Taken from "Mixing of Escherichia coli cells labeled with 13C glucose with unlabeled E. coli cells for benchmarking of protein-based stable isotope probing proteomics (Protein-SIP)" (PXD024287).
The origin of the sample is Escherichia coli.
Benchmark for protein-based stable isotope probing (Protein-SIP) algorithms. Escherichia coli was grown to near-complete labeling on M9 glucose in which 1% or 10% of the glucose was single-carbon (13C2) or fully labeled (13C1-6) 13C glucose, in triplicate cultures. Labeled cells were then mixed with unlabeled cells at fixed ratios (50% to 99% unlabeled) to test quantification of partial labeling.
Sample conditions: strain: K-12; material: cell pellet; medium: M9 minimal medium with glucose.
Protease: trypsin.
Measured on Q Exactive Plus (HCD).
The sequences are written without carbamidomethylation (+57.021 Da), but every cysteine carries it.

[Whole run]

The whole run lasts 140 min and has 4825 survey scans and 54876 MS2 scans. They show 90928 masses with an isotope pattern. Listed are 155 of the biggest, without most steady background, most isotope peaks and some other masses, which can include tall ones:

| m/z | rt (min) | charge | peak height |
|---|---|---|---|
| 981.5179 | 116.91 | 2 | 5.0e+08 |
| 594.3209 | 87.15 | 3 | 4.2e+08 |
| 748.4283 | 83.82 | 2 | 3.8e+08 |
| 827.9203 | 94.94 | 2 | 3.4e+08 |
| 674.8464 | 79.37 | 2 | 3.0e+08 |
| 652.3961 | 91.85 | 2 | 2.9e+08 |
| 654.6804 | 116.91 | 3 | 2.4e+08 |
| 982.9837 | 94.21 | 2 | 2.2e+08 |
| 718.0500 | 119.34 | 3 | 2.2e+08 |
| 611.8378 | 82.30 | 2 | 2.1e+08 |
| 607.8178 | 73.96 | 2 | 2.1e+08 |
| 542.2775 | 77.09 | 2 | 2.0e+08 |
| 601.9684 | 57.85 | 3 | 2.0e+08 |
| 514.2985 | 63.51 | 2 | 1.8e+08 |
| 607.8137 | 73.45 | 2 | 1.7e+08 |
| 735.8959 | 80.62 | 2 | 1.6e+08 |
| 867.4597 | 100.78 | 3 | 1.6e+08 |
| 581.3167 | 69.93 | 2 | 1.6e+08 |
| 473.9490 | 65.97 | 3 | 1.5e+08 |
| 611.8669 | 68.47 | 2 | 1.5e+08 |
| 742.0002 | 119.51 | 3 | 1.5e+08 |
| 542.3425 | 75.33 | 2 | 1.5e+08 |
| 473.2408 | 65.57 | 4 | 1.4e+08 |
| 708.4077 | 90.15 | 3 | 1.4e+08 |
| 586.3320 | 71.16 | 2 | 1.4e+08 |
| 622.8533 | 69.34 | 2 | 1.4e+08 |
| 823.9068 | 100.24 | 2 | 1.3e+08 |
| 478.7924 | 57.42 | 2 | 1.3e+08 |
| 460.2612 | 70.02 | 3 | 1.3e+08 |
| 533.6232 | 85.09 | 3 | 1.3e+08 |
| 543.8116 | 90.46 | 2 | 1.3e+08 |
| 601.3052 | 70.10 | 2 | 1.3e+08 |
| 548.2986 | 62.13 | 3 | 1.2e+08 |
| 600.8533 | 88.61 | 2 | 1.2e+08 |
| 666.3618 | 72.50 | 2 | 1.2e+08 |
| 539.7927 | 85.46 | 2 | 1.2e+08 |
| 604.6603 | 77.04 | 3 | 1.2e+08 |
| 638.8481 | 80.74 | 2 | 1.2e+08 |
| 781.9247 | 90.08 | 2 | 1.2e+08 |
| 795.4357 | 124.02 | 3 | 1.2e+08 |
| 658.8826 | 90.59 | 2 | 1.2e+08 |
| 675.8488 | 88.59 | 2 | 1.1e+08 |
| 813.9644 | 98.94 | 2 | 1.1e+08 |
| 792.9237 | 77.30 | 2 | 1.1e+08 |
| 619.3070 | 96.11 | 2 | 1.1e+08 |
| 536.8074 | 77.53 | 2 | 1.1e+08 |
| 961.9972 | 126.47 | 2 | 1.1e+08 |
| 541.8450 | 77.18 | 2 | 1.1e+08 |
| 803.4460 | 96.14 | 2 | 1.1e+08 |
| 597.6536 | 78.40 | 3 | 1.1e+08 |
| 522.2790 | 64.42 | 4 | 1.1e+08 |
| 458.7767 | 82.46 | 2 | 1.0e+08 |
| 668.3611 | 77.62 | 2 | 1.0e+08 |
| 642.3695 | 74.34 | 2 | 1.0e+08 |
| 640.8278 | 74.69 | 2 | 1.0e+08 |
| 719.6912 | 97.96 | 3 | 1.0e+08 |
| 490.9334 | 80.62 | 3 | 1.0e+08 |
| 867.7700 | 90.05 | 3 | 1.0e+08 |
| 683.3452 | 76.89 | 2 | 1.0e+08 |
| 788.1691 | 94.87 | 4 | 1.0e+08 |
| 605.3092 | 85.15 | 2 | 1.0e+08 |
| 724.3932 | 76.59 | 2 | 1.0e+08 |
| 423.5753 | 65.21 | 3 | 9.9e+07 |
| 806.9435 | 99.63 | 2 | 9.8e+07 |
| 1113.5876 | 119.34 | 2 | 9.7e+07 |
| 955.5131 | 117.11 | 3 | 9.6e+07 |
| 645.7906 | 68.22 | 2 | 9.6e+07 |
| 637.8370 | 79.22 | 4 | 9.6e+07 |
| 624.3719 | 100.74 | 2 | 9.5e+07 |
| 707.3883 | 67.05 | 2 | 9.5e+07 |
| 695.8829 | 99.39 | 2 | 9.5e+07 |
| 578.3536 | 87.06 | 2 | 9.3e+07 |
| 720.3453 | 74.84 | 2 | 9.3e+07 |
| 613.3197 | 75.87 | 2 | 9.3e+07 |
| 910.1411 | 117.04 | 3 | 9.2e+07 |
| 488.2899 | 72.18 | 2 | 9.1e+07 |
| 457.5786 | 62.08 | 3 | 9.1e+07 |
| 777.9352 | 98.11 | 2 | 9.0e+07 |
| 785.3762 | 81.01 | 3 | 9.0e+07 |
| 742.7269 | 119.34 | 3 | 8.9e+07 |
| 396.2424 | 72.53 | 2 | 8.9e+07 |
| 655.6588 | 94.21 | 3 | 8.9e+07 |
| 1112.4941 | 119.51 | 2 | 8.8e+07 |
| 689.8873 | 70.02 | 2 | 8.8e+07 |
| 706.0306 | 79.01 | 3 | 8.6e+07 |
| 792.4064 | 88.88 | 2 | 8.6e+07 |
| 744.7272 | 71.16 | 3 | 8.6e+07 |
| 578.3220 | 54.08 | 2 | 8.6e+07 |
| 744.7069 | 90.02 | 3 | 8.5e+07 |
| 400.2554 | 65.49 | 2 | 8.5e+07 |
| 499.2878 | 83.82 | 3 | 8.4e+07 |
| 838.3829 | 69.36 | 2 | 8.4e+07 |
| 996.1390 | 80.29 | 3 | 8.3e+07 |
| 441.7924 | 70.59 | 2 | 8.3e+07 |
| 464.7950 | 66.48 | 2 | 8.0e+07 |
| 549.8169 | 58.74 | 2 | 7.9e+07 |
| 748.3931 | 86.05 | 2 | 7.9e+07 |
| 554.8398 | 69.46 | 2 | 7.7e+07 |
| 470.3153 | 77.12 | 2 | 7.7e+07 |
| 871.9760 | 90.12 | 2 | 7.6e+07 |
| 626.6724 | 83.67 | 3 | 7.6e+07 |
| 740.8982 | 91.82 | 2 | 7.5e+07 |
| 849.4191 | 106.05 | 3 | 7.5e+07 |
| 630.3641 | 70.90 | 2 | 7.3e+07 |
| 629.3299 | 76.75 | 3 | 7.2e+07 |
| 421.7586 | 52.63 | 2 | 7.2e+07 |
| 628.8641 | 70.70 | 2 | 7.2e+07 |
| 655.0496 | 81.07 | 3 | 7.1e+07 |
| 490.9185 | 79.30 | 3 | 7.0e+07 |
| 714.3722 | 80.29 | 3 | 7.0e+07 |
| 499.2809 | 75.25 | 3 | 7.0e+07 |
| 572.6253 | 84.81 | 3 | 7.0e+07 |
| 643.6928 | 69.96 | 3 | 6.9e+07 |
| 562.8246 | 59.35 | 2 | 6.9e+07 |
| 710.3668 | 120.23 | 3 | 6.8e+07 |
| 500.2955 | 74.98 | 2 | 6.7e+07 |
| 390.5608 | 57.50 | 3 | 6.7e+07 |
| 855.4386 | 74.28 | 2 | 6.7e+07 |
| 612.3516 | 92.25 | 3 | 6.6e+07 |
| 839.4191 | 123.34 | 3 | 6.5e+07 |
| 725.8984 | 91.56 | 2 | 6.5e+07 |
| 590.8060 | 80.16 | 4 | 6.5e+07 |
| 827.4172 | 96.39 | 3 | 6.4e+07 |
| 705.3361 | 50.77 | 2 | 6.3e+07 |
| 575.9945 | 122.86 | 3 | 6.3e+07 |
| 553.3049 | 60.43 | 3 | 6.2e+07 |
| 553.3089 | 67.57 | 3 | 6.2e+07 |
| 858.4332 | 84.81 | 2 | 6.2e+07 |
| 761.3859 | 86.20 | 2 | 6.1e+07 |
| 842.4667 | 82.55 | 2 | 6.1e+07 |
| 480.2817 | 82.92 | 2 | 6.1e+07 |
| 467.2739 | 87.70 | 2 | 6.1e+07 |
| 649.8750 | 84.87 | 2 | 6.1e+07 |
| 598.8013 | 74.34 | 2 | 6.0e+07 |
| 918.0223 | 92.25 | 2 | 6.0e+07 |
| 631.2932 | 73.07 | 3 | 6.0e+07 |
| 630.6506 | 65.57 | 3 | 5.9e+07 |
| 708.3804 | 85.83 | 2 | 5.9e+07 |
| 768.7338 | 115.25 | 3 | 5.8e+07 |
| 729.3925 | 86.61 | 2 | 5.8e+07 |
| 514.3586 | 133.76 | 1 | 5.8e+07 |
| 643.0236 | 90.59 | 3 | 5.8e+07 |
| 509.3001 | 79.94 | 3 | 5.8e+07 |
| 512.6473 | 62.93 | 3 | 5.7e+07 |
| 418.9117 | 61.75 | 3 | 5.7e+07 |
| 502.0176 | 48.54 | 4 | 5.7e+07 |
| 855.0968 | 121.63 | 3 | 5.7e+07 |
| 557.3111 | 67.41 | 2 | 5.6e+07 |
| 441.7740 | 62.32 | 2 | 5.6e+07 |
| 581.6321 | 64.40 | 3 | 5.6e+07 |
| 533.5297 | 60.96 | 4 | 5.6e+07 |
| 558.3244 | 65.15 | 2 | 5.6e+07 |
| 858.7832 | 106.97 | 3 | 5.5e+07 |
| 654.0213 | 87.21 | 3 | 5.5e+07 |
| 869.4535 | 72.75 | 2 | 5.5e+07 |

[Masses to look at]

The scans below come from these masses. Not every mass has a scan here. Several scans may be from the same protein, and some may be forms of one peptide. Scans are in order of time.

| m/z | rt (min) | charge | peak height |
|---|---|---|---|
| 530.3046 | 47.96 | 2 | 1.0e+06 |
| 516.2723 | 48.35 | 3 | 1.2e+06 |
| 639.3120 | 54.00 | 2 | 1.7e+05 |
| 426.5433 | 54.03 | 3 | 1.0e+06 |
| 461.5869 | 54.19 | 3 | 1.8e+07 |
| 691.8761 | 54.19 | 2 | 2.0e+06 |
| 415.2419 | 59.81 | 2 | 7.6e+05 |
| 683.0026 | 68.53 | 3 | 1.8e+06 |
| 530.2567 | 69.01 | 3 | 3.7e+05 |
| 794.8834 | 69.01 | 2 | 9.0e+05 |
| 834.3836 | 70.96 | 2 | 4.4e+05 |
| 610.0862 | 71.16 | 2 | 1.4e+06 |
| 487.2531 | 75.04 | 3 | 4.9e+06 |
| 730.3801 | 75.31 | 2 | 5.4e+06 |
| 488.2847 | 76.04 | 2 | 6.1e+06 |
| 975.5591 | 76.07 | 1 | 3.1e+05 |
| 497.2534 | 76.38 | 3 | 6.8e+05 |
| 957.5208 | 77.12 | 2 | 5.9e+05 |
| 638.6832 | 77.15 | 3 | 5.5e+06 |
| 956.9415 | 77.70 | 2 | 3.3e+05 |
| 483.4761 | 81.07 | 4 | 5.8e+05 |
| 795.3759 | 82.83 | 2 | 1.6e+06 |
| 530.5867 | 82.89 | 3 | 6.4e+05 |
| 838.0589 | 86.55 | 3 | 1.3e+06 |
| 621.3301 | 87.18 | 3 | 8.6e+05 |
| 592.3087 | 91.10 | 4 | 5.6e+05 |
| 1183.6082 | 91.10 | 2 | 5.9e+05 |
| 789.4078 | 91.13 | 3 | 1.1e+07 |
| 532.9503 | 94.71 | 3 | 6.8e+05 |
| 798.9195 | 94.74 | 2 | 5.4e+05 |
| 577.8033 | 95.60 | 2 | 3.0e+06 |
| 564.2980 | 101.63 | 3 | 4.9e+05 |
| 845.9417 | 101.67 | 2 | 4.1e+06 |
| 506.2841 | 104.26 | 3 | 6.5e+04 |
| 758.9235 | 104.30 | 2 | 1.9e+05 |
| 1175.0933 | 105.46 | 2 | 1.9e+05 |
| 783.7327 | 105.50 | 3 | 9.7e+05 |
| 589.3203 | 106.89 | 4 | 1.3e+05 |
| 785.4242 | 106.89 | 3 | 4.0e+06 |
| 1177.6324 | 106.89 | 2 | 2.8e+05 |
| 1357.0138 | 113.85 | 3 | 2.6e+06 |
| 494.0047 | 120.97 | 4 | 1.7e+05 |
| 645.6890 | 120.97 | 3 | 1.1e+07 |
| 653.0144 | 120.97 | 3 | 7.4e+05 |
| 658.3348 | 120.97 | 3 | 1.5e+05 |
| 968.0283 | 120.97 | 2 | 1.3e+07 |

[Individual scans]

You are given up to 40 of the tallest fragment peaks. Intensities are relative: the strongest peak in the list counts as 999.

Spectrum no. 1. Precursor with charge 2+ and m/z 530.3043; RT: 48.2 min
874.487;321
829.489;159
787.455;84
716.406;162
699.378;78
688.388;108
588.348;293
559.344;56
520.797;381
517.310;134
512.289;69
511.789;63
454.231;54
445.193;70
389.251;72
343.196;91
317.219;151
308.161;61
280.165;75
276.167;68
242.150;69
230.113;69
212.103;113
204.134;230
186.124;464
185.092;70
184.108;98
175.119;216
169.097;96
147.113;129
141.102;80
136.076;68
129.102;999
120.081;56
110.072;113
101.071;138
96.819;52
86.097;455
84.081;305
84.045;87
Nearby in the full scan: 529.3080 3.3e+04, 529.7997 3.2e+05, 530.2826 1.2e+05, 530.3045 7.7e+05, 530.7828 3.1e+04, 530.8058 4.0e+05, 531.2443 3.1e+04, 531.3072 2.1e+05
Annotation: 147.113 is y1; 204.134 is y2; 317.219 is y3; 559.344 is y5; 688.388 is y6; 787.455 is y7; 874.487 is y8; 186.124 is b2; 129.102 is y1-H2O; 169.097 is b2-NH3; 445.193 is internal SVEE; 84.045 is imm. E-H2O; 84.081 is imm. K-NH3; 86.097 is imm. L/I
Rank 1: GKSVEEILGK, 98%
Source protein: Small ribosomal subunit protein uS5 (rpsE, P0A7W3)
Likely co-fragmented peptide: QTLQAQLTR (2+), giving 175.119 is y1; 230.113 is b2; 276.167 is y2; 343.196 is b3; 389.251 is y3; 517.310 is y4; 588.348 is y5; 716.406 is y6; 829.489 is y7

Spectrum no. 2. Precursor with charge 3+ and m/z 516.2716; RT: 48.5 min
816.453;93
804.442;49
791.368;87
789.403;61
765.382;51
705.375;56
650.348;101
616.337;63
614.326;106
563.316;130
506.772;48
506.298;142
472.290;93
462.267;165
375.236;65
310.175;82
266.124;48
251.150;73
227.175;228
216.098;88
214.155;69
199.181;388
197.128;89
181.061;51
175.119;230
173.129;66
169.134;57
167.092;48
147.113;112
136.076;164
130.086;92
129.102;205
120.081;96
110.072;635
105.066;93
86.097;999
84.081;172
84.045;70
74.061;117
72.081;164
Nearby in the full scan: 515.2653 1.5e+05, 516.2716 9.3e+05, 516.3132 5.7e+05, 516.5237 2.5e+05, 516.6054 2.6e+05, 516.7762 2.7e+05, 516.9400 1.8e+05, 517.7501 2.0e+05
Annotation: 147.113 is y1; 74.061 is y1++; 310.175 is y2; 506.298 is y4; 791.368 is b6; 129.102 is y1-H2O; 130.086 is y1-NH3; 169.134 is internal PV-CO; 197.128 is internal PV; 251.150 is internal LH; 72.081 is imm. V; 84.045 is imm. Q-NH3; 84.081 is imm. K-NH3; 86.097 is imm. L/I; 110.072 is imm. H; 136.076 is imm. Y
Rank 1: LRDQYDLHPVYK, 90%
Source protein: Carbamoyl phosphate synthase large chain (carB, P00968)

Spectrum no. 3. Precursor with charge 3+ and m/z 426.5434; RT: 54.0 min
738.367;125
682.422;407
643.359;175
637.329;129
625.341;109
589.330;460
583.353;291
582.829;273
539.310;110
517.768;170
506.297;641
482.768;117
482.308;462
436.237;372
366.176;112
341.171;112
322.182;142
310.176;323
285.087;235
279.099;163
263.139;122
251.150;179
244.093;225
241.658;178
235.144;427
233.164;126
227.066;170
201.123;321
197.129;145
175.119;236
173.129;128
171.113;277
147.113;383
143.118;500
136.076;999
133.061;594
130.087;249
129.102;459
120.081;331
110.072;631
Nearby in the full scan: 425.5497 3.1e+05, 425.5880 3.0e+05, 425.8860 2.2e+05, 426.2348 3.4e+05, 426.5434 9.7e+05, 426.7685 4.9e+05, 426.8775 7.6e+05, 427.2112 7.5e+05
Against scan 2, the neutral mass is about 269.18 Da lighter. The peaks in common include scan 2's y1, y2 and y4.
Annotation: 147.113 is y1; 310.176 is y2; 506.297 is y4; 643.359 is y5; 322.182 is y5++; 436.237 is y7++; 517.768 is y8++; 244.093 is b2; 129.102 is y1-H2O; 130.087 is y1-NH3; 227.066 is b2-NH3; 366.176 is internal DLH; 110.072 is imm. H; 136.076 is imm. Y
Rank 1: DQYDLHPVYK, 99%
Source protein: Carbamoyl phosphate synthase large chain (carB, P00968)

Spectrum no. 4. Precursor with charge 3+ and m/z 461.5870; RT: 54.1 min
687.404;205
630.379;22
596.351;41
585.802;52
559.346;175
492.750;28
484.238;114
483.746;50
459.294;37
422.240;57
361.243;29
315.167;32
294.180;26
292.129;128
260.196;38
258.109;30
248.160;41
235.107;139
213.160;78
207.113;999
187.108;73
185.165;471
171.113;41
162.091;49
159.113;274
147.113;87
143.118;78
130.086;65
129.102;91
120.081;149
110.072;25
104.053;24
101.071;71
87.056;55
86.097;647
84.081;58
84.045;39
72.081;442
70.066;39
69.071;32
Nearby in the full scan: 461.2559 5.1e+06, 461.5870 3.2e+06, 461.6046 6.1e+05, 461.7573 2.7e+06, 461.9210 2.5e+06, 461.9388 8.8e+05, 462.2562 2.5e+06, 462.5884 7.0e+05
Annotation: 147.113 is y1; 260.196 is y2; 459.294 is y4; 596.351 is y5; 492.750 is y8++; 585.802 is y10++; 213.160 is b2; 129.102 is y1-H2O; 130.086 is y1-NH3; 483.746 is y8-H2O++; 484.238 is y8-NH3++; 185.165 is a2; 159.113 is internal SV-CO; 187.108 is internal SV; 258.109 is internal QE; 315.167 is internal SVQ; 72.081 is imm. V; 84.045 is imm. E-H2O; 84.081 is imm. K-NH3; 86.097 is imm. L/I; 101.071 is imm. Q; 104.053 is imm. M; 110.072 is imm. H
Rank 1: VISVQEMHAQIK, 99%
Source protein: Carbamoyl phosphate synthase large chain (carB, P00968)
Likely co-fragmented peptide: SFGAPTITK (2+), giving 235.107 is b2; 248.160 is y2; 292.129 is b3; 361.243 is y3; 559.346 is y5; 630.379 is y6; 687.404 is y7

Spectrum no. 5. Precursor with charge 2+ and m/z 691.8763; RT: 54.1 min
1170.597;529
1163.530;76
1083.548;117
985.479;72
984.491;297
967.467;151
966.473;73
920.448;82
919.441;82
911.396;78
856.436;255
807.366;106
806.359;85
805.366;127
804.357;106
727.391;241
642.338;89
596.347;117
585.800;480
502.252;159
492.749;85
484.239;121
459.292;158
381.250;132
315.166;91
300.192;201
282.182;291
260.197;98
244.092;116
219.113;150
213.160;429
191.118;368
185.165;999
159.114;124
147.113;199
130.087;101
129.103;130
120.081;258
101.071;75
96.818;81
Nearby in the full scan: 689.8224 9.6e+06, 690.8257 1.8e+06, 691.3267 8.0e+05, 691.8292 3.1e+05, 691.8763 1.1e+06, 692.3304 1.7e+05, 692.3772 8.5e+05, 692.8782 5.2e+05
The same neutral mass as scan 4, in a different charge state and at about the same time. The peaks in common include that scan's b2, y1, y2, y4, y5, y8++ and y10++.
Annotation: 147.113 is y1; 260.197 is y2; 459.292 is y4; 596.347 is y5; 727.391 is y6; 856.436 is y7; 984.491 is y8; 492.749 is y8++; 1083.548 is y9; 1170.597 is y10; 585.800 is y10++; 642.338 is y11++; 213.160 is b2; 300.192 is b3; 129.103 is y1-H2O; 130.087 is y1-NH3; 966.473 is y8-H2O; 967.467 is y8-NH3; 484.239 is y8-NH3++; 282.182 is b3-H2O; 381.250 is b4-H2O; 185.165 is a2; 315.166 is internal SVQ; 101.071 is imm. Q
Rank 1: VISVQEMHAQIK, 99%
Source protein: Carbamoyl phosphate synthase large chain (carB, P00968)

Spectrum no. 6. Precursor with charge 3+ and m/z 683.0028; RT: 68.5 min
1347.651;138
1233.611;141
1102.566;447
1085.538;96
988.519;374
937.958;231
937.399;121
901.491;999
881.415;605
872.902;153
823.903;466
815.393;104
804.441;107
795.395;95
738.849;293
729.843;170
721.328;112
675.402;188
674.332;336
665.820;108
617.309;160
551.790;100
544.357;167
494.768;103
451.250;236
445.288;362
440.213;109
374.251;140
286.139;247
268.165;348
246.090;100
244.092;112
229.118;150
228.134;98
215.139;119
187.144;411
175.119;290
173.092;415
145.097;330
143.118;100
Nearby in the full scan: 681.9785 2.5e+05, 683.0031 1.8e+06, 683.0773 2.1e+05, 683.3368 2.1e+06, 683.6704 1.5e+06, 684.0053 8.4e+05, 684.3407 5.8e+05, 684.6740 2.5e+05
Annotation: 175.119 is y1; 374.251 is y3; 445.288 is y4; 544.357 is y5; 675.402 is y6; 804.441 is y7; 901.491 is y8; 451.250 is y8++; 988.519 is y9; 494.768 is y9++; 1102.566 is y10; 551.790 is y10++; 1233.611 is y11; 617.309 is y11++; 1347.651 is y12; 674.332 is y12++; 738.849 is y13++; 795.395 is y14++; 823.903 is y15++; 881.415 is y16++; 937.958 is y17++; 173.092 is b2; 1085.538 is y10-NH3; 665.820 is y12-NH3++; 729.843 is y13-H2O++; 815.393 is y15-NH3++; 872.902 is y16-NH3++; 268.165 is b3-H2O; 440.213 is b5-H2O; 145.097 is a2; 187.144 is internal TI-CO; 215.139 is internal TI; 229.118 is internal ID; 244.092 is internal EN; 246.090 is internal NM; 286.139 is internal IDG
Rank 1: ATIDGLENMNSPEMVAAKR, 99%
Source protein: Small ribosomal subunit protein uS5 (rpsE, P0A7W3)

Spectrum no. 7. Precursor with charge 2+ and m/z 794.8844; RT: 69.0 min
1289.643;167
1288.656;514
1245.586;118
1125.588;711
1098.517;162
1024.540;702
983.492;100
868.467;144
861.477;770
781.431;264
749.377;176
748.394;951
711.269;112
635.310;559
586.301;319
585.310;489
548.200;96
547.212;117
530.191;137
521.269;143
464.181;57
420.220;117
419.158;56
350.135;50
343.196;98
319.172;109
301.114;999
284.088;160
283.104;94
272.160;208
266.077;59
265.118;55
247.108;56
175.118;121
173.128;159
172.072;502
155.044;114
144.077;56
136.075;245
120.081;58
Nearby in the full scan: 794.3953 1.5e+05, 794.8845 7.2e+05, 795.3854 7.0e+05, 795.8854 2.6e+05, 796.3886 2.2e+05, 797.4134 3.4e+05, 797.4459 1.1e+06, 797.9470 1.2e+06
Annotation: 175.118 is y1; 319.172 is y3; 420.220 is y4; 521.269 is y5; 635.310 is y6; 748.394 is y7; 861.477 is y8; 1024.540 is y9; 1125.588 is y10; 1288.656 is y11; 172.072 is b2; 301.114 is b3; 464.181 is b4; 155.044 is b2-NH3; 283.104 is b3-H2O; 284.088 is b3-NH3; 547.212 is b5-H2O; 548.200 is b5-NH3; 144.077 is a2; 247.108 is internal YT-H2O; 265.118 is internal YT; 350.135 is internal GEY; 136.075 is imm. Y
Rank 1: NGEYTYIINTTSGR, 99%
Source protein: Carbamoyl phosphate synthase large chain (carB, P00968)
Likely co-fragmented peptide: TGIAFDDSPVPAQNR (2+), giving 272.160 is b3; 343.196 is b4; 585.310 is y5; 781.431 is y7; 868.467 is y8; 983.492 is y9; 1098.517 is y10; 1245.586 is y11

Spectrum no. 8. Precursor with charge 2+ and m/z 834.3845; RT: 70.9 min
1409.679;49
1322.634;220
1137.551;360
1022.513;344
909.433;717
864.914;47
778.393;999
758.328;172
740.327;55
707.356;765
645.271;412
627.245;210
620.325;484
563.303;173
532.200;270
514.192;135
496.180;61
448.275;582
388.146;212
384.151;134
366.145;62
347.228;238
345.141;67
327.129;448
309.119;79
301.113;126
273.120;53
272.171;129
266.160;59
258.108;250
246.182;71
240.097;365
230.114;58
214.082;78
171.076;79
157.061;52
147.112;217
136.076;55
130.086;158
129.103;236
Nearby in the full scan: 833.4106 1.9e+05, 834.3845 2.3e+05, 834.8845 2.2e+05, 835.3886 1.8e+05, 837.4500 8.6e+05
Annotation: nothing assigned
Rank 1: none found

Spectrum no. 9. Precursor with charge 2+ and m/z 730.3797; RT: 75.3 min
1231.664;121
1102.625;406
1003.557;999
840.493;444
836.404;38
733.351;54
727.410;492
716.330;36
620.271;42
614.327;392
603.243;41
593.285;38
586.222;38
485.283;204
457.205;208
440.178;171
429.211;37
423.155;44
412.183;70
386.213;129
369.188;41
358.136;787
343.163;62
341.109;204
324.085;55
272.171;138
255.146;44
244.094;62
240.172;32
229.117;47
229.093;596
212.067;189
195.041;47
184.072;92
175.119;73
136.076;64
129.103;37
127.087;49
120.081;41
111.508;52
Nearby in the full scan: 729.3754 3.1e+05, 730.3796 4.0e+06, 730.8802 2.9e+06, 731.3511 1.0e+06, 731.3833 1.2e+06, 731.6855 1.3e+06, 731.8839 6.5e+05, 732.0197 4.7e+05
Annotation: 175.119 is y1; 272.171 is y2; 386.213 is y3; 485.283 is y4; 614.327 is y5; 727.410 is y6; 840.493 is y7; 1003.557 is y8; 1102.625 is y9; 1231.664 is y10; 229.093 is b2; 358.136 is b3; 457.205 is b4; 620.271 is b5; 733.351 is b6; 255.146 is y2-NH3; 369.188 is y3-NH3; 212.067 is b2-NH3; 341.109 is b3-NH3; 440.178 is b4-NH3; 603.243 is b5-NH3; 716.330 is b6-NH3; 429.211 is a4; 229.117 is internal EV; 244.094 is internal NE; 343.163 is internal NEV; 136.076 is imm. Y
Rank 1: NNEVYLIEVNPR, 99%
Source protein: Carbamoyl phosphate synthase large chain (carB, P00968)

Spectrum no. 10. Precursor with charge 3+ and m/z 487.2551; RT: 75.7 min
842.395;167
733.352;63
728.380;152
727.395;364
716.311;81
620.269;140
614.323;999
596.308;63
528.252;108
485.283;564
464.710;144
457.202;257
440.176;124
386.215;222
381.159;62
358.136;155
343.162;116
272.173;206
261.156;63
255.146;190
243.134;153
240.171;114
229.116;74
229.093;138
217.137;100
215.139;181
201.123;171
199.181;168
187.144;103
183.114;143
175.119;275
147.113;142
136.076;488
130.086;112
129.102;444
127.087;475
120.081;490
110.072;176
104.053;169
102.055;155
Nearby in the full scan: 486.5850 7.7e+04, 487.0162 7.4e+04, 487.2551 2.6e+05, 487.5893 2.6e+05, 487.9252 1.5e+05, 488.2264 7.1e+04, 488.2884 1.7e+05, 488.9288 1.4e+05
Same neutral mass as scan 9, in a different charge state and at about the same time. Recurring here: that scan's b4, b5, b6, y1, y2, y3, y4 and y5.
Annotation: 175.119 is y1; 272.173 is y2; 386.215 is y3; 485.283 is y4; 614.323 is y5; 229.093 is b2; 358.136 is b3; 457.202 is b4; 620.269 is b5; 733.352 is b6; 255.146 is y2-NH3; 440.176 is b4-NH3; 201.123 is internal EV-CO; 215.139 is internal IE-CO; 229.116 is internal EV; 243.134 is internal IE; 343.162 is internal NEV; 102.055 is imm. E; 136.076 is imm. Y
Rank 1: NNEVYLIEVNPR, 99%
Source protein: Carbamoyl phosphate synthase large chain (carB, P00968)

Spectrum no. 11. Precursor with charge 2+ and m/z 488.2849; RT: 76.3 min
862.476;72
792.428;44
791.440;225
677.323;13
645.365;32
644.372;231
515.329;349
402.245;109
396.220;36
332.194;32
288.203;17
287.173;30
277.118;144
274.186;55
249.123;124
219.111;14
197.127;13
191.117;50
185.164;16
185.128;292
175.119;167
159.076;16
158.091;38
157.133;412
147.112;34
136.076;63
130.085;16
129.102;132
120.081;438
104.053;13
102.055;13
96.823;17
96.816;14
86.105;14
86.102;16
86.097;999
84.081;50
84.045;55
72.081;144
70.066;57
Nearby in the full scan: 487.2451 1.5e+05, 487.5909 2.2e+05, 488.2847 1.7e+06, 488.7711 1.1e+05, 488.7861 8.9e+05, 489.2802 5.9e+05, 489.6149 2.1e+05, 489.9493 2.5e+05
Annotation: 175.119 is y1; 274.186 is y2; 402.245 is y3; 515.329 is y4; 644.372 is y5; 791.440 is y6; 396.220 is y6++; 862.476 is y7; 185.128 is b2; 332.194 is b3; 158.091 is y1-NH3; 157.133 is a2; 191.117 is internal AF-CO; 219.111 is internal AF; 249.123 is internal FE-CO; 277.118 is internal FE; 72.081 is imm. V; 84.045 is imm. E-H2O; 86.097 is imm. L/I; 102.055 is imm. E; 120.081 is imm. F
Rank 1: LAFELQVR, 99%
Source protein: Carbamoyl phosphate synthase large chain (carB, P00968)

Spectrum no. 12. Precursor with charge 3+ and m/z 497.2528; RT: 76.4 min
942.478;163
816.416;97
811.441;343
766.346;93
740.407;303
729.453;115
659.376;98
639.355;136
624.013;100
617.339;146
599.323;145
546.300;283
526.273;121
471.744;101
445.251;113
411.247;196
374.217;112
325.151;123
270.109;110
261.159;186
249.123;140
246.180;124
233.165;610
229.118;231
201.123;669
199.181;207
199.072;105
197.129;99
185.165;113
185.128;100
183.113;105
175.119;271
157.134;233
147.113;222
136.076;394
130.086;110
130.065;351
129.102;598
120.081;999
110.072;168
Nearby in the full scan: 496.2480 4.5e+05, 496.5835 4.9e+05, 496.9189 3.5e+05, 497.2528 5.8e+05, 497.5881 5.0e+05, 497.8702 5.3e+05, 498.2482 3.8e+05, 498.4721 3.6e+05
Annotation: 175.119 is y1; 411.247 is y3; 526.273 is y4; 639.355 is y5; 740.407 is y6; 811.441 is y7; 942.478 is y8; 471.744 is y8++; 261.159 is b2; 233.165 is a2; 201.123 is internal LD-CO; 229.118 is internal LD; 110.072 is imm. H; 120.081 is imm. F
Rank 1: IFESAMATLDHVR, 99%
Source protein: HTH-type transcriptional regulator HexR (hexR, P46118)
Likely co-fragmented peptide: AKYPDLQIIGGNVATAAGAR (4+), giving 374.217 is y4; 445.251 is y5; 546.300 is y6; 617.339 is y7

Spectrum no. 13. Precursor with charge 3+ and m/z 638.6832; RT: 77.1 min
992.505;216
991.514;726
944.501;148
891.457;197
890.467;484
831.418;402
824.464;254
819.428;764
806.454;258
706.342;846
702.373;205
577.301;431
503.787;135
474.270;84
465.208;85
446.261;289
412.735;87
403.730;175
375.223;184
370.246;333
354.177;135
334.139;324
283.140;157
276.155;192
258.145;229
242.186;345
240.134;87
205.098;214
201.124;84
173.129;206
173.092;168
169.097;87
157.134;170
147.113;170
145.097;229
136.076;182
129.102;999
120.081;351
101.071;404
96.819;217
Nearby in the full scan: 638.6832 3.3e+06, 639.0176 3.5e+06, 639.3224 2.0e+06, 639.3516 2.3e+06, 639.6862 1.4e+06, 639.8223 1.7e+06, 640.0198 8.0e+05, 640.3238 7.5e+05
Annotation: 147.113 is y1; 276.155 is y2; 375.223 is y3; 446.261 is y4; 577.301 is y5; 706.342 is y6; 819.428 is y7; 890.467 is y8; 991.514 is y9; 242.186 is b2; 370.246 is b3; 824.464 is b8; 412.735 is b8++; 129.102 is y1-H2O; 258.145 is y2-H2O; 806.454 is b8-H2O; 403.730 is b8-H2O++; 503.787 is b10-H2O++; 145.097 is internal AT-CO; 169.097 is internal PA; 173.092 is internal AT; 173.129 is internal TV-CO; 201.124 is internal TV; 283.140 is internal PAN; 354.177 is internal PANA; 101.071 is imm. Q
Rank 1: LKQPANATVTAIEMAVEK, 99%
Source protein: Carbamoyl phosphate synthase large chain (carB, P00968)
Likely co-fragmented peptide: FGEIEEVELGR (2+), giving 205.098 is b2; 334.139 is b3; 474.270 is y4; 702.373 is y6; 831.418 is y7; 944.501 is y8

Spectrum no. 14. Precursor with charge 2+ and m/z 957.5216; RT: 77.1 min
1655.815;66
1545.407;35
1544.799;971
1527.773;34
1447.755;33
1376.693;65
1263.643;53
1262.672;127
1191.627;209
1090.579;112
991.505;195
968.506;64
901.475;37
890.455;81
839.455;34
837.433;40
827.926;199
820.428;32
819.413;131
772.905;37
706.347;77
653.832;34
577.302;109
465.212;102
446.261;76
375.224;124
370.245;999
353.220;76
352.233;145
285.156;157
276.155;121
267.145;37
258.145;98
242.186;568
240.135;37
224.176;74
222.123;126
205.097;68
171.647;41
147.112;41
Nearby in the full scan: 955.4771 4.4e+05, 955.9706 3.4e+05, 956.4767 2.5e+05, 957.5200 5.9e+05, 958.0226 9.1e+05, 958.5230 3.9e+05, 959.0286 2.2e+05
The same neutral mass as scan 13, at another charge and at about the same time. Shared peaks include that scan's y2, y3, y4, y5, y6, y7, y8 and y9.
Annotation: 147.112 is y1; 276.155 is y2; 375.224 is y3; 446.261 is y4; 577.302 is y5; 706.347 is y6; 819.413 is y7; 890.455 is y8; 991.505 is y9; 1090.579 is y10; 1191.627 is y11; 1262.672 is y12; 1376.693 is y13; 1447.755 is y14; 1544.799 is y15; 772.905 is y15++; 242.186 is b2; 370.245 is b3; 258.145 is y2-H2O; 1527.773 is y15-NH3; 1655.815 is y16-NH3; 827.926 is y16-H2O++; 224.176 is b2-H2O; 352.233 is b3-H2O; 353.220 is b3-NH3
Rank 1: LKQPANATVTAIEMAVEK, 99%
Source protein: Carbamoyl phosphate synthase large chain (carB, P00968)

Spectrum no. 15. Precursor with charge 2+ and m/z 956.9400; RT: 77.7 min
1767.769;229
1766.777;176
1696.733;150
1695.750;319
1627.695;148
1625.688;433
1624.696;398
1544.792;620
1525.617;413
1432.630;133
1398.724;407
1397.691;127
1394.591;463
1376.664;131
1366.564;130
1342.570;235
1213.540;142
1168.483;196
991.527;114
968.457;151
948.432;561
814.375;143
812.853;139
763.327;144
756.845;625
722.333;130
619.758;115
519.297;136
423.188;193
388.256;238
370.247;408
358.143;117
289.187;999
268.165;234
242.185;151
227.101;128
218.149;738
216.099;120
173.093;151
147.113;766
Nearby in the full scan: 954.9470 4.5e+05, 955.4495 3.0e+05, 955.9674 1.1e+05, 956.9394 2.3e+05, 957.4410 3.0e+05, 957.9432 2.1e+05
Annotation: nothing assigned
Rank 1: no peptide assigned

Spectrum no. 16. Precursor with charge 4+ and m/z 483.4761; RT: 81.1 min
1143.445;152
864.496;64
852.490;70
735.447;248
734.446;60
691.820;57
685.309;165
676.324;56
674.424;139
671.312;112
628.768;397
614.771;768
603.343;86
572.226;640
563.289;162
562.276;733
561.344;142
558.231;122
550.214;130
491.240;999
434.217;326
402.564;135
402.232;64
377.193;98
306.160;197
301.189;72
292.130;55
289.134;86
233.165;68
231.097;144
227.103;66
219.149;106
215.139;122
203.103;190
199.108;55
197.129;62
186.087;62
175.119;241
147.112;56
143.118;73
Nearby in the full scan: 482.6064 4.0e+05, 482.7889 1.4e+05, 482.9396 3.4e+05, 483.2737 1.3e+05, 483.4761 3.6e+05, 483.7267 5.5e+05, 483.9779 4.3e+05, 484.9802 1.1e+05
Annotation: 175.119 is y1; 306.160 is y2; 377.193 is y3; 434.217 is y4; 491.240 is y5; 562.276 is y6; 1143.445 is b11; 289.134 is y2-NH3; 219.149 is a2; 186.087 is internal AGG
Rank 1: VFMQPASEGTGIIAGGAMR, carrying a calcium ion in place of two protons (+37.947 Da) at an undetermined site, 40%
Source protein: Small ribosomal subunit protein uS5 (rpsE, P0A7W3), if the peptide is right

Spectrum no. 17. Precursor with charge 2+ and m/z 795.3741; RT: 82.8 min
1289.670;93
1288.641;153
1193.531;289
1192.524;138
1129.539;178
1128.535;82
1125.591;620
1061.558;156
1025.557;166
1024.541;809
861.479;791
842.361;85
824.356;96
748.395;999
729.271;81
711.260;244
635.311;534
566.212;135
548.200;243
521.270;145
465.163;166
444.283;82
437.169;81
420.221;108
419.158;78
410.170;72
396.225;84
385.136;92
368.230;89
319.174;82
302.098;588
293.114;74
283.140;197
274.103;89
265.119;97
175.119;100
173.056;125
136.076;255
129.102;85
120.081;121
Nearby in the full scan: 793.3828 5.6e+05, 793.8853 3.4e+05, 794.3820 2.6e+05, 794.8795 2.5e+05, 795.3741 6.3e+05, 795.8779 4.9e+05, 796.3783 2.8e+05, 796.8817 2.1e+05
Relative to scan 7, this peptide measures about 0.98 Da heavier. Recurring here: that scan's y4, y5, y6, y7, y8, y9, y10 and y11. Shifted by that mass: scan 7's b2 to 173.056, b3 to 302.098, b4 to 465.163.
Annotation: 175.119 is y1; 319.174 is y3; 420.221 is y4; 521.270 is y5; 635.311 is y6; 748.395 is y7; 861.479 is y8; 1024.541 is y9; 1125.591 is y10; 1288.641 is y11; 173.056 is b2; 302.098 is b3; 465.163 is b4; 566.212 is b5; 729.271 is b6; 842.361 is b7; 548.200 is b5-H2O; 711.260 is b6-H2O; 824.356 is b7-H2O; 274.103 is a3; 437.169 is a4; 265.119 is internal YT; 293.114 is internal EY; 136.076 is imm. Y
Rank 1: N[Deamidated]GEYTYIINTTSGR, 99%
Source protein: Carbamoyl phosphate synthase large chain (carB, P00968)

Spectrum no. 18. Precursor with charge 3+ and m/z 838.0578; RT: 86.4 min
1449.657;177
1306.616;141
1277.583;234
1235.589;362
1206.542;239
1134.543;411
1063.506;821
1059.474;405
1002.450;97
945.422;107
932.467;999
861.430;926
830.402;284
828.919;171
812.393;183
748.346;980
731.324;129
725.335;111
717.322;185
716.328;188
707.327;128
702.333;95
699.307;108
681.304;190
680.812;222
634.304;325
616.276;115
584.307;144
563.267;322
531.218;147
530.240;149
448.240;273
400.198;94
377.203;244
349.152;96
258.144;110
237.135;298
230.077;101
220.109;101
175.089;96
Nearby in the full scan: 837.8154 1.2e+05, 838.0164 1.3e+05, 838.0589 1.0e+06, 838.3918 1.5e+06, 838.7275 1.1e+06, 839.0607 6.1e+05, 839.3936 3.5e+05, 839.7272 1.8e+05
Annotation: 377.203 is y3; 448.240 is y4; 563.267 is y5; 634.304 is y6; 748.346 is y7; 861.430 is y8; 932.467 is y9; 1063.506 is y10; 1134.543 is y11; 1235.589 is y12; 237.135 is b2; 400.198 is b3; 616.276 is b5; 717.322 is b6; 830.402 is b7; 945.422 is b8; 1002.450 is b9; 1059.474 is b10; 530.240 is b10++; 1206.542 is b11; 1277.583 is b12; 1449.657 is b14; 725.335 is b14++; 258.144 is y2-H2O; 731.324 is y7-NH3; 699.307 is b6-H2O; 812.393 is b7-H2O; 680.812 is b13-H2O++; 681.304 is b13-NH3++; 716.328 is b14-H2O++; 230.077 is internal N[Deamidated]GG
Rank 1: VHYDTTLN[Deamidated]GGFATAMALNADATEK, 98%
Source protein: Carbamoyl phosphate synthase large chain (carB, P00968)

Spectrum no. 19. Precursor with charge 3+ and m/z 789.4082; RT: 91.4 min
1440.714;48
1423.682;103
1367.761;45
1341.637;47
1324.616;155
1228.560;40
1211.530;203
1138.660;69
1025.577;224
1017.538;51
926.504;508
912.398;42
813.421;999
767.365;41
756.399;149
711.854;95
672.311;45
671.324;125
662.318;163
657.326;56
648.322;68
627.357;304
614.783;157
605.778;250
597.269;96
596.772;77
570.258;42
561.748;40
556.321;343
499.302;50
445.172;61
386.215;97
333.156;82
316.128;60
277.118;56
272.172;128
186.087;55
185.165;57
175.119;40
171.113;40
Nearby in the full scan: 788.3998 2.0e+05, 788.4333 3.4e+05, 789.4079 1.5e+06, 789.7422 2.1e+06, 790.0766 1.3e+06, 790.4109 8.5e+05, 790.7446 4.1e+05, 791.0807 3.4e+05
Annotation: 175.119 is y1; 272.172 is y2; 386.215 is y3; 499.302 is y4; 556.321 is y5; 627.357 is y6; 756.399 is y7; 813.421 is y8; 926.504 is y9; 1025.577 is y10; 1138.660 is y11; 1367.761 is y14; 1017.538 is y20++; 186.087 is b2; 333.156 is b3; 1228.560 is b12; 614.783 is b12++; 1341.637 is b13; 671.324 is b13++; 1440.714 is b14; 316.128 is b3-NH3; 445.172 is b4-NH3; 570.258 is b11-H2O++; 1211.530 is b12-NH3; 605.778 is b12-H2O++; 1324.616 is b13-NH3; 662.318 is b13-H2O++; 1423.682 is b14-NH3; 711.854 is b14-H2O++; 171.113 is internal LG; 277.118 is internal FE
Rank 1: QGFELDATHGTAIVLGEAGINPR, 99%
Source protein: Carbamoyl phosphate synthase large chain (carB, P00968)

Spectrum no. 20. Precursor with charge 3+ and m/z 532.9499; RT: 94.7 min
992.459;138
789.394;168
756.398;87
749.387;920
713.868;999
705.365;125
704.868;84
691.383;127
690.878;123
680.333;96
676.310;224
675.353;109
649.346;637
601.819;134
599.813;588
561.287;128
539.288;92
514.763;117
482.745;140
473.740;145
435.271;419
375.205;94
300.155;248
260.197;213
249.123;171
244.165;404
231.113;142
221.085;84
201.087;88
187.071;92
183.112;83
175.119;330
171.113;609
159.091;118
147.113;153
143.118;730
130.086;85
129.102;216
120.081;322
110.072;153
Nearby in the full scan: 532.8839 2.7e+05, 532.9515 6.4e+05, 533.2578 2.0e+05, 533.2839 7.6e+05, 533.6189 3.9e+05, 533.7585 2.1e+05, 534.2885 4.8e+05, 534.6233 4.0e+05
Annotation: 175.119 is y1; 435.271 is y3; 514.763 is y9++; 599.813 is y11++; 649.346 is y12++; 713.868 is y13++; 749.387 is y14++; 171.113 is b2; 300.155 is b3; 704.868 is y13-H2O++; 143.118 is a2; 201.087 is internal AE; 120.081 is imm. F; 705.365 is y13-H2O++ iso1
Rank 1: VAEVGITGLNADFLR, carrying a sodium ion in place of a proton (+21.982 Da) at an undetermined site, 90%
Source protein: Carbamoyl phosphate synthase large chain (carB, P00968)

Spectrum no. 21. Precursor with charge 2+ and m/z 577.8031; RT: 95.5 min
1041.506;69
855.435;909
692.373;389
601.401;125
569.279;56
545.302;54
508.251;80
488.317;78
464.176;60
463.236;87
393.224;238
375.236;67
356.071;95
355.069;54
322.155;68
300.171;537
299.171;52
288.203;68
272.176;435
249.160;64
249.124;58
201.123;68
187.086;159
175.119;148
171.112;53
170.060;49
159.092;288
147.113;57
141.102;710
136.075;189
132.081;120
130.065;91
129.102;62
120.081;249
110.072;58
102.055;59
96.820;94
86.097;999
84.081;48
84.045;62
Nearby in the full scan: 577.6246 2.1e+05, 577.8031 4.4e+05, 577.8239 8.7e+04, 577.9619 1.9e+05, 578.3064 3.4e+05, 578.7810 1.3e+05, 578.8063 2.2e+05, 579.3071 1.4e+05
Annotation: 175.119 is y1; 393.224 is y3; 508.251 is y4; 692.373 is y6; 855.435 is y7; 1041.506 is y8; 300.171 is b2; 463.236 is b3; 272.176 is a2; 86.097 is imm. L/I; 120.081 is imm. F; 136.075 is imm. Y; 159.092 is imm. W
Rank 1: IWYIADAFR, 99%
Source protein: Carbamoyl phosphate synthase large chain (carB, P00968)

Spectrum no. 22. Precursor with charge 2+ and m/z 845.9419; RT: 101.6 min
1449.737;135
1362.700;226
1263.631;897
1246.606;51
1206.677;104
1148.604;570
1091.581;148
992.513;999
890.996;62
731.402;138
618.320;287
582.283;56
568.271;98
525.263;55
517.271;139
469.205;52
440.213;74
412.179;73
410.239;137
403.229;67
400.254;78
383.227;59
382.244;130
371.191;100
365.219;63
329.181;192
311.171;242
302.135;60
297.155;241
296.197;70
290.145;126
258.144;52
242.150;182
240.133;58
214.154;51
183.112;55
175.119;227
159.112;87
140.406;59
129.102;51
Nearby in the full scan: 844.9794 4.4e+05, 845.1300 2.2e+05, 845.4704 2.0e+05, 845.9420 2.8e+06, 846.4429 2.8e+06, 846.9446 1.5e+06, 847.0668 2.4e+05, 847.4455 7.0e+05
Annotation: 175.119 is y1; 290.145 is y2; 403.229 is y3; 517.271 is y4; 618.320 is y5; 731.402 is y6; 992.513 is y8; 1091.581 is y9; 1148.604 is y10; 1263.631 is y11; 1362.700 is y12; 1449.737 is y13; 242.150 is b3; 329.181 is b4; 1246.606 is y11-NH3; 311.171 is b4-H2O; 410.239 is b5-H2O; 525.263 is b6-H2O; 582.283 is b7-H2O; 214.154 is a3; 240.133 is internal GLS-H2O; 258.144 is internal GLS; 302.135 is internal SVD; 371.191 is internal VDGV
Rank 1: AGLSVDGVFNLTNIDR, 99%
Source protein: Carbamoyl phosphate synthase large chain (carB, P00968)

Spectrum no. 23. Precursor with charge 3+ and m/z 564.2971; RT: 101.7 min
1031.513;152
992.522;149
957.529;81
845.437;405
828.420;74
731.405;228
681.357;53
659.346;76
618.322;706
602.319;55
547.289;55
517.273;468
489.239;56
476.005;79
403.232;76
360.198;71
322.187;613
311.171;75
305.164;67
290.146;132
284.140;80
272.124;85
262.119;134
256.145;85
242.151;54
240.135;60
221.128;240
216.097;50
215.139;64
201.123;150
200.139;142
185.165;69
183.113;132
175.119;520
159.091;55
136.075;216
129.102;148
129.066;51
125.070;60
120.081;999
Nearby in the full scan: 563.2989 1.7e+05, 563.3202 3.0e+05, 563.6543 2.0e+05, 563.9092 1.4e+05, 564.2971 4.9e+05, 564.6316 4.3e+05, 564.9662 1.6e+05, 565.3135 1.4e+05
The same neutral mass as scan 22, in a different charge state and at about the same time. Shared peaks include that scan's b3, y1, y2, y3, y4, y5, y6 and y8.
Annotation: 175.119 is y1; 290.146 is y2; 403.232 is y3; 517.273 is y4; 618.322 is y5; 731.405 is y6; 845.437 is y7; 992.522 is y8; 129.066 is b2; 242.151 is b3; 311.171 is b4-H2O; 681.357 is b8-H2O; 828.420 is b9-H2O; 183.113 is internal LS-H2O; 201.123 is internal LS; 215.139 is internal LT; 216.097 is internal TN; 262.119 is internal FN; 272.124 is internal VDG; 120.081 is imm. F
Rank 1: AGLSVDGVFNLTNIDR, 99%
Source protein: Carbamoyl phosphate synthase large chain (carB, P00968)

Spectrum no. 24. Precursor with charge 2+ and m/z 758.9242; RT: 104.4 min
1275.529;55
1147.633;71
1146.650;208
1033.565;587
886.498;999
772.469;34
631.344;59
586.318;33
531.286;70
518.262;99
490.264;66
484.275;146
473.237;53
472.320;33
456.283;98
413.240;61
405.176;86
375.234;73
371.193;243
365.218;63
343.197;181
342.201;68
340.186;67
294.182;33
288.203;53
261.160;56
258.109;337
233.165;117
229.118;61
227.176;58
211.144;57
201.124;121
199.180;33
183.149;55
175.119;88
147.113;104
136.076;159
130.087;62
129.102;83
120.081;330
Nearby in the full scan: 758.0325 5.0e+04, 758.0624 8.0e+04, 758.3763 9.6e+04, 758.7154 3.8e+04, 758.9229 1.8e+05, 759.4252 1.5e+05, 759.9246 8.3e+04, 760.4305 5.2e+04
Annotation: 175.119 is y1; 288.203 is y2; 375.234 is y3; 490.264 is y4; 886.498 is y8; 1033.565 is y9; 1146.650 is y10; 258.109 is b3; 371.193 is b4; 484.275 is b5; 631.344 is b6; 473.237 is y4-NH3; 343.197 is a4; 456.283 is a5; 199.180 is internal IL-CO; 201.124 is internal IS; 227.176 is internal IL; 229.118 is internal DI; 233.165 is internal LF-CO; 261.160 is internal LF; 342.201 is internal DIL; 413.240 is internal ADIL; 120.081 is imm. F
Rank 1: AADILFPVISDSIR, 99%
Source protein: DNA-binding transcriptional repressor Mlc (mlc, P50456)

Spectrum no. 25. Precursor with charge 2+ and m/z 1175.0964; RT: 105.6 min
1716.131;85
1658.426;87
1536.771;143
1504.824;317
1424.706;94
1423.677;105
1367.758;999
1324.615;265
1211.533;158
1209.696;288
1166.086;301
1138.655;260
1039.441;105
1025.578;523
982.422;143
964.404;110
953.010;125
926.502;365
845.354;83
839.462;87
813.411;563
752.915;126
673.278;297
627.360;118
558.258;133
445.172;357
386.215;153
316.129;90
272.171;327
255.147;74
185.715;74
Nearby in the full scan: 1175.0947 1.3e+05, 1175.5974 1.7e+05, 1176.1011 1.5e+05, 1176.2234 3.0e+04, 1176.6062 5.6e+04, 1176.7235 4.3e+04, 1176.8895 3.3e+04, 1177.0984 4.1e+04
Against scan 19, the neutral mass is about 17.02 Da lighter. The peaks in common include scan 19's y2, y3, y6, y8, y9, y10, y11 and y14. Moved by the same mass: that scan's b3 to 316.129, b12 to 1211.533, b13 to 1324.615, b14 to 1423.677.
Annotation: 272.171 is y2; 386.215 is y3; 627.360 is y6; 813.411 is y8; 926.502 is y9; 1025.578 is y10; 1138.655 is y11; 1209.696 is y12; 1367.758 is y14; 1504.824 is y15; 752.915 is y15++; 953.010 is y19++; 316.129 is b3; 445.172 is b4; 558.258 is b5; 673.278 is b6; 845.354 is b8; 982.422 is b9; 1039.441 is b10; 1211.533 is b12; 1324.615 is b13; 1423.677 is b14; 1536.771 is b15; 255.147 is y2-NH3; 964.404 is b9-H2O; 1166.086 is precursor-H2O++
Rank 1: [Gln->pyro-Glu]-QGFELDATHGTAIVLGEAGINPR, 99%
Source protein: Carbamoyl phosphate synthase large chain (carB, P00968)

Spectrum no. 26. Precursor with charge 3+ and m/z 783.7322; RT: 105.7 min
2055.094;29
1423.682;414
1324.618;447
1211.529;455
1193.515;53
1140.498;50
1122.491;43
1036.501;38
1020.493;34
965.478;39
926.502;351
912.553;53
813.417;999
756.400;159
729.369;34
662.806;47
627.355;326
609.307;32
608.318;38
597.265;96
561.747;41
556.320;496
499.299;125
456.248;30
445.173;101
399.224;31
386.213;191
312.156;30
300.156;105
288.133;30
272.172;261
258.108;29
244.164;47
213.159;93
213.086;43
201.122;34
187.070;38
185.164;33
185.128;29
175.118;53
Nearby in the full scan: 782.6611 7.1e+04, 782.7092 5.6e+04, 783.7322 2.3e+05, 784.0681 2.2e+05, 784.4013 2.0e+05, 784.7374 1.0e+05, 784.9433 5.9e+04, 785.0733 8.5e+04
Same neutral mass as scan 25, at another charge and at about the same time. Recurring here: that scan's b12, b13, b14, y2, y3, y6, y8 and y9.
Annotation: 175.118 is y1; 272.172 is y2; 386.213 is y3; 499.299 is y4; 556.320 is y5; 627.355 is y6; 756.400 is y7; 813.417 is y8; 926.502 is y9; 445.173 is b4; 1140.498 is b11; 1211.529 is b12; 1324.618 is b13; 662.806 is b13++; 1423.682 is b14; 1122.491 is b11-H2O; 561.747 is b11-H2O++; 1193.515 is b12-H2O; 597.265 is b12-H2O++; 288.133 is a3; 185.128 is internal AI; 185.164 is internal IV-CO; 187.070 is internal DA; 213.159 is internal IV; 258.108 is internal GEA; 300.156 is internal LDA; 399.224 is internal VLGE
Rank 1: [Gln->pyro-Glu]-QGFELDATHGTAIVLGEAGINPR, 99%
Source protein: Carbamoyl phosphate synthase large chain (carB, P00968)

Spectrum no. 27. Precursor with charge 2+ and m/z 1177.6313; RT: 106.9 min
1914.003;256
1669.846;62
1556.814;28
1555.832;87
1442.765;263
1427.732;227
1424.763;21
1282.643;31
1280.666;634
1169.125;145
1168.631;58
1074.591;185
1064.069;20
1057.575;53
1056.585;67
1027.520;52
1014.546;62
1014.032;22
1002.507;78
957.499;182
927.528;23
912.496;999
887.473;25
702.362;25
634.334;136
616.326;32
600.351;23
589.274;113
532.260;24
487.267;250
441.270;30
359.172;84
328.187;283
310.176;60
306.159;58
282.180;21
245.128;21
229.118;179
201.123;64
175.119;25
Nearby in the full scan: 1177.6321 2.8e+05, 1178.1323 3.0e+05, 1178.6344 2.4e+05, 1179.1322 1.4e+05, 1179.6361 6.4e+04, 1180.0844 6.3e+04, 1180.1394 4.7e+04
Annotation: 175.119 is y1; 306.159 is y2; 532.260 is y4; 589.274 is y5; 702.362 is y6; 912.496 is y8; 1027.520 is y9; 1280.666 is y12; 1427.732 is y13; 1555.832 is y14; 1914.003 is y17; 957.499 is y17++; 1014.032 is y18++; 229.118 is b2; 328.187 is b3; 441.270 is b4; 927.528 is b8; 1074.591 is b9; 1442.765 is b13; 310.176 is b3-H2O; 1056.585 is b9-H2O; 1057.575 is b9-NH3; 1424.763 is b13-H2O; 201.123 is a2; 1168.631 is precursor-H2O++; 1169.125 is precursor-NH3++; 245.128 is internal PF; 359.172 is internal PFN; 487.267 is internal PFNK; 634.334 is internal PFNKF
Rank 1: EVVLPFNKFPGVDPLLGPEMR, 99%
Source protein: Carbamoyl phosphate synthase large chain (carB, P00968)

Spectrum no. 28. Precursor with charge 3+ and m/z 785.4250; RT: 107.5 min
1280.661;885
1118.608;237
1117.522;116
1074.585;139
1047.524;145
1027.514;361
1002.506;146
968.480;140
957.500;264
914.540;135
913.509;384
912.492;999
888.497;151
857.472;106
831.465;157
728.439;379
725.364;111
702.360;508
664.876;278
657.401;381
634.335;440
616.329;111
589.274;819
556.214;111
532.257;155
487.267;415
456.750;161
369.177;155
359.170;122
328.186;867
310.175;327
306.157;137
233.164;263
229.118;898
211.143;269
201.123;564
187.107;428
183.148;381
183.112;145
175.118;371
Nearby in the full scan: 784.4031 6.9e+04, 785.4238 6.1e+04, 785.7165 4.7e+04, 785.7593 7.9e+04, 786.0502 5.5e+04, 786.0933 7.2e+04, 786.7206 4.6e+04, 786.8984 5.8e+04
The same neutral mass as scan 27, in a different charge state. The peaks in common include scan 27's y2, y4, y5, y6, y8, y9, y12 and y17++.
Annotation: 175.118 is y1; 306.157 is y2; 532.257 is y4; 589.274 is y5; 702.360 is y6; 912.492 is y8; 456.750 is y8++; 1027.514 is y9; 1280.661 is y12; 957.500 is y17++; 229.118 is b2; 328.186 is b3; 1074.585 is b9; 310.175 is b3-H2O; 201.123 is a2; 183.148 is internal LP-CO; 211.143 is internal LP; 359.170 is internal PFN; 369.177 is internal PGVD; 487.267 is internal PFNK; 634.335 is internal PFNKF
Rank 1: EVVLPFNKFPGVDPLLGPEMR, 99%
Source protein: Carbamoyl phosphate synthase large chain (carB, P00968)

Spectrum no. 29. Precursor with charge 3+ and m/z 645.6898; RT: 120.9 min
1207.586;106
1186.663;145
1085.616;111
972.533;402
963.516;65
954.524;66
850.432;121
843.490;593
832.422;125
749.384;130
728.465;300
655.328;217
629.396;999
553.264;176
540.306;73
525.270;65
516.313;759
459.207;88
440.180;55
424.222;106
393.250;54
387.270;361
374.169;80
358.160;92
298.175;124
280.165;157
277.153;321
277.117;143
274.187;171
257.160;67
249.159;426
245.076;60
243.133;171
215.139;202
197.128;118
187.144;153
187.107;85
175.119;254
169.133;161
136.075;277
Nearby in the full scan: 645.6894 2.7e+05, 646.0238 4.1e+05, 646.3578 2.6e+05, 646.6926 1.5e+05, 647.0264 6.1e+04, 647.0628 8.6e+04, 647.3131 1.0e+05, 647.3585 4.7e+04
Annotation: 175.119 is y1; 274.187 is y2; 387.270 is y3; 516.313 is y4; 629.396 is y5; 728.465 is y6; 843.490 is y7; 972.533 is y8; 1085.616 is y9; 1186.663 is y10; 277.153 is b2; 424.222 is b3; 553.264 is b4; 749.384 is b6; 850.432 is b7; 963.516 is b8; 1207.586 is b10; 257.160 is y2-NH3; 954.524 is y8-H2O; 832.422 is b7-H2O; 249.159 is a2; 525.270 is a4; 169.133 is internal PV-CO; 187.144 is internal TL-CO; 197.128 is internal PV; 215.139 is internal TL; 243.133 is internal LE; 245.076 is internal ED; 277.117 is internal FE; 280.165 is internal PVT-H2O; 298.175 is internal PVT; 358.160 is internal LED; 374.169 is internal FEP; 440.180 is internal YFE; 459.207 is internal TLED; 655.328 is internal PVTLED; 136.075 is imm. Y
Rank 1: LYFEPVTLEDVLEIVR, 99%
Source protein: Carbamoyl phosphate synthase large chain (carB, P00968)

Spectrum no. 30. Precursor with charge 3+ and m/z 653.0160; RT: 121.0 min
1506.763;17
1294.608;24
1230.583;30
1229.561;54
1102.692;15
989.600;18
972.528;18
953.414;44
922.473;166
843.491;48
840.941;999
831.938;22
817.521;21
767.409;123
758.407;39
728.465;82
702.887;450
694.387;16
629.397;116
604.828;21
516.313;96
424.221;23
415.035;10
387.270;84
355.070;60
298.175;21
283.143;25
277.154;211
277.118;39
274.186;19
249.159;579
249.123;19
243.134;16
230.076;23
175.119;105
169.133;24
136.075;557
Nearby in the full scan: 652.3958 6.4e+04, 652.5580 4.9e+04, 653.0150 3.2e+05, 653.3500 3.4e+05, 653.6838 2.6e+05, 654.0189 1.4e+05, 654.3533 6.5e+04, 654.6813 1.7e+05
Annotation: nothing assigned
Rank 1: unassigned

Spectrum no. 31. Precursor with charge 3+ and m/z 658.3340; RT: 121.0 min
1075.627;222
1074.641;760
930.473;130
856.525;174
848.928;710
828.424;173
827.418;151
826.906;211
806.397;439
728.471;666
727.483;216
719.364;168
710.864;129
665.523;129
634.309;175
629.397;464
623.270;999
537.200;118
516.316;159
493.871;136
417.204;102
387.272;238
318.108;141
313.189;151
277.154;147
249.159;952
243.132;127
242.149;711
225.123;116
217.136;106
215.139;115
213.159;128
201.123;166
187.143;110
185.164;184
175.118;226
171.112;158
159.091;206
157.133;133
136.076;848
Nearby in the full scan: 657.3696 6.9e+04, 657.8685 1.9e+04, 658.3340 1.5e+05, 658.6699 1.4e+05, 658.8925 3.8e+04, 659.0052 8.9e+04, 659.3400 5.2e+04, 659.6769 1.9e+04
Relative to scan 29, the neutral mass is about 37.93 Da heavier. Recurring here: that scan's b2, y1, y3, y4, y5 and y6.
Annotation: 175.118 is y1; 387.272 is y3; 516.316 is y4; 629.397 is y5; 728.471 is y6; 710.864 is y12++; 848.928 is y14++; 930.473 is y15++; 277.154 is b2; 249.159 is a2; 185.164 is internal VL-CO; 187.143 is internal TL-CO; 201.123 is internal VT; 213.159 is internal VL; 215.139 is internal TL; 225.123 is internal LE-H2O; 243.132 is internal LE; 136.076 is imm. Y
Rank 1: LYFEPVTLEDVLEIVR with a calcium ion in place of two protons (+37.947 Da); the site is not settled, 90%
Source protein: Carbamoyl phosphate synthase large chain (carB, P00968)

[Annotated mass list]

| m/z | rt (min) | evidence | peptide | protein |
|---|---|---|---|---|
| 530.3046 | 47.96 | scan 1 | GKSVEEILGK | rpsE |
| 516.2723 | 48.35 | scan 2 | LRDQYDLHPVYK | carB |
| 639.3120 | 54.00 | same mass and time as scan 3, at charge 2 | DQYDLHPVYK | carB |
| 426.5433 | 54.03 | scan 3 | DQYDLHPVYK | carB |
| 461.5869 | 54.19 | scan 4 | VISVQEMHAQIK | carB |
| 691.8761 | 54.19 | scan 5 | VISVQEMHAQIK | carB |
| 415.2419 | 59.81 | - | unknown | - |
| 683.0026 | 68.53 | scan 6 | ATIDGLENMNSPEMVAAKR | rpsE |
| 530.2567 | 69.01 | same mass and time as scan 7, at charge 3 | NGEYTYIINTTSGR | carB |
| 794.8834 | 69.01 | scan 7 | NGEYTYIINTTSGR | carB |
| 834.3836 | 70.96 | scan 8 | unknown | - |
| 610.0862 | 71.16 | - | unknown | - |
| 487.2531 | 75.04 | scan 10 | NNEVYLIEVNPR | carB |
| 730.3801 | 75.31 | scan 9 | NNEVYLIEVNPR | carB |
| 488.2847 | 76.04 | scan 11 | LAFELQVR | carB |
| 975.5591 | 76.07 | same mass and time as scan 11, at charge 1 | LAFELQVR | carB |
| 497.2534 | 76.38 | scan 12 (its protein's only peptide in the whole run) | IFESAMATLDHVR | hexR (rests on one peptide) |
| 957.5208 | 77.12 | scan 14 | LKQPANATVTAIEMAVEK | carB |
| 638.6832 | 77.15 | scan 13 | LKQPANATVTAIEMAVEK | carB |
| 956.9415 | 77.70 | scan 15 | unknown | - |
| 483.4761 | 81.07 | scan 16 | VFMQPASEGTGIIAGGAMR with a calcium ion in place of two protons (+37.947 Da) (unlocalised) (only a guess) | rpsE, if the peptide is right |
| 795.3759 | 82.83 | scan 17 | N[Deamidated]GEYTYIINTTSGR | carB |
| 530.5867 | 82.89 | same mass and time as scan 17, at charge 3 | N[Deamidated]GEYTYIINTTSGR | carB |
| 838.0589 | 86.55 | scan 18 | VHYDTTLN[Deamidated]GGFATAMALNADATEK | carB |
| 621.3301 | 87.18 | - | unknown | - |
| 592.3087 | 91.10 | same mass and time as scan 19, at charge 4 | QGFELDATHGTAIVLGEAGINPR | carB |
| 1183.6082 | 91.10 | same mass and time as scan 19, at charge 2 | QGFELDATHGTAIVLGEAGINPR | carB |
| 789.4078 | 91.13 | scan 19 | QGFELDATHGTAIVLGEAGINPR | carB |
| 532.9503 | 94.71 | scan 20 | VAEVGITGLNADFLR with a sodium ion in place of a proton (+21.982 Da); the site is not settled | carB |
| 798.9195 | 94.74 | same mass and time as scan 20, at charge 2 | VAEVGITGLNADFLR + a sodium ion in place of a proton (+21.982 Da) (site open) | carB |
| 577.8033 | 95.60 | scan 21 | IWYIADAFR | carB |
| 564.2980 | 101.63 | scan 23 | AGLSVDGVFNLTNIDR | carB |
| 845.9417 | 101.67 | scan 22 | AGLSVDGVFNLTNIDR | carB |
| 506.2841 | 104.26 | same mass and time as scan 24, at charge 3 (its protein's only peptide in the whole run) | AADILFPVISDSIR | mlc (rests on one peptide) |
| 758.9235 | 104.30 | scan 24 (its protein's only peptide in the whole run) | AADILFPVISDSIR | mlc (rests on one peptide) |
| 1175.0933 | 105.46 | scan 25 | [Gln->pyro-Glu]-QGFELDATHGTAIVLGEAGINPR | carB |
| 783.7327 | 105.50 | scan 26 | [Gln->pyro-Glu]-QGFELDATHGTAIVLGEAGINPR | carB |
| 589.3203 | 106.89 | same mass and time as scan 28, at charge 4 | EVVLPFNKFPGVDPLLGPEMR | carB |
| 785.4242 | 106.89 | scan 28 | EVVLPFNKFPGVDPLLGPEMR | carB |
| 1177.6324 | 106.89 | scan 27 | EVVLPFNKFPGVDPLLGPEMR | carB |
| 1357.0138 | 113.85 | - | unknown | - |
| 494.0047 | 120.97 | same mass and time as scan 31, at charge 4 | LYFEPVTLEDVLEIVR plus a calcium ion in place of two protons (+37.947 Da), site not determined | carB |
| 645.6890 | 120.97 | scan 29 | LYFEPVTLEDVLEIVR | carB |
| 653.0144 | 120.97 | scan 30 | unknown | - |
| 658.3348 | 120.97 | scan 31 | LYFEPVTLEDVLEIVR and a calcium ion in place of two protons (+37.947 Da), position not fixed by the fragments | carB |
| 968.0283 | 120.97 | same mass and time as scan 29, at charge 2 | LYFEPVTLEDVLEIVR | carB |

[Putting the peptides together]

- Scans 1 and 6: 2 peptides of Small ribosomal subunit protein uS5 (rpsE, P0A7W3). These scans cover residues 139-167 of its 167 residues. Scan 16 may belong here too.
- Scans 2, 3, 4, 5, 7, 9, 10, 11, 13, 14, 17, 18, 19, 20, 21, 22, 23, 25, 26, 27, 28, 29 and 31: 14 peptides of Carbamoyl phosphate synthase large chain (carB, P00968). These scans cover residues 436-460, 476-490, 516-527, 616-631, 687-704, 816-823, 834-845, 892-912, 967-989, 1007-1020 and 1038-1073 of its 1073 residues.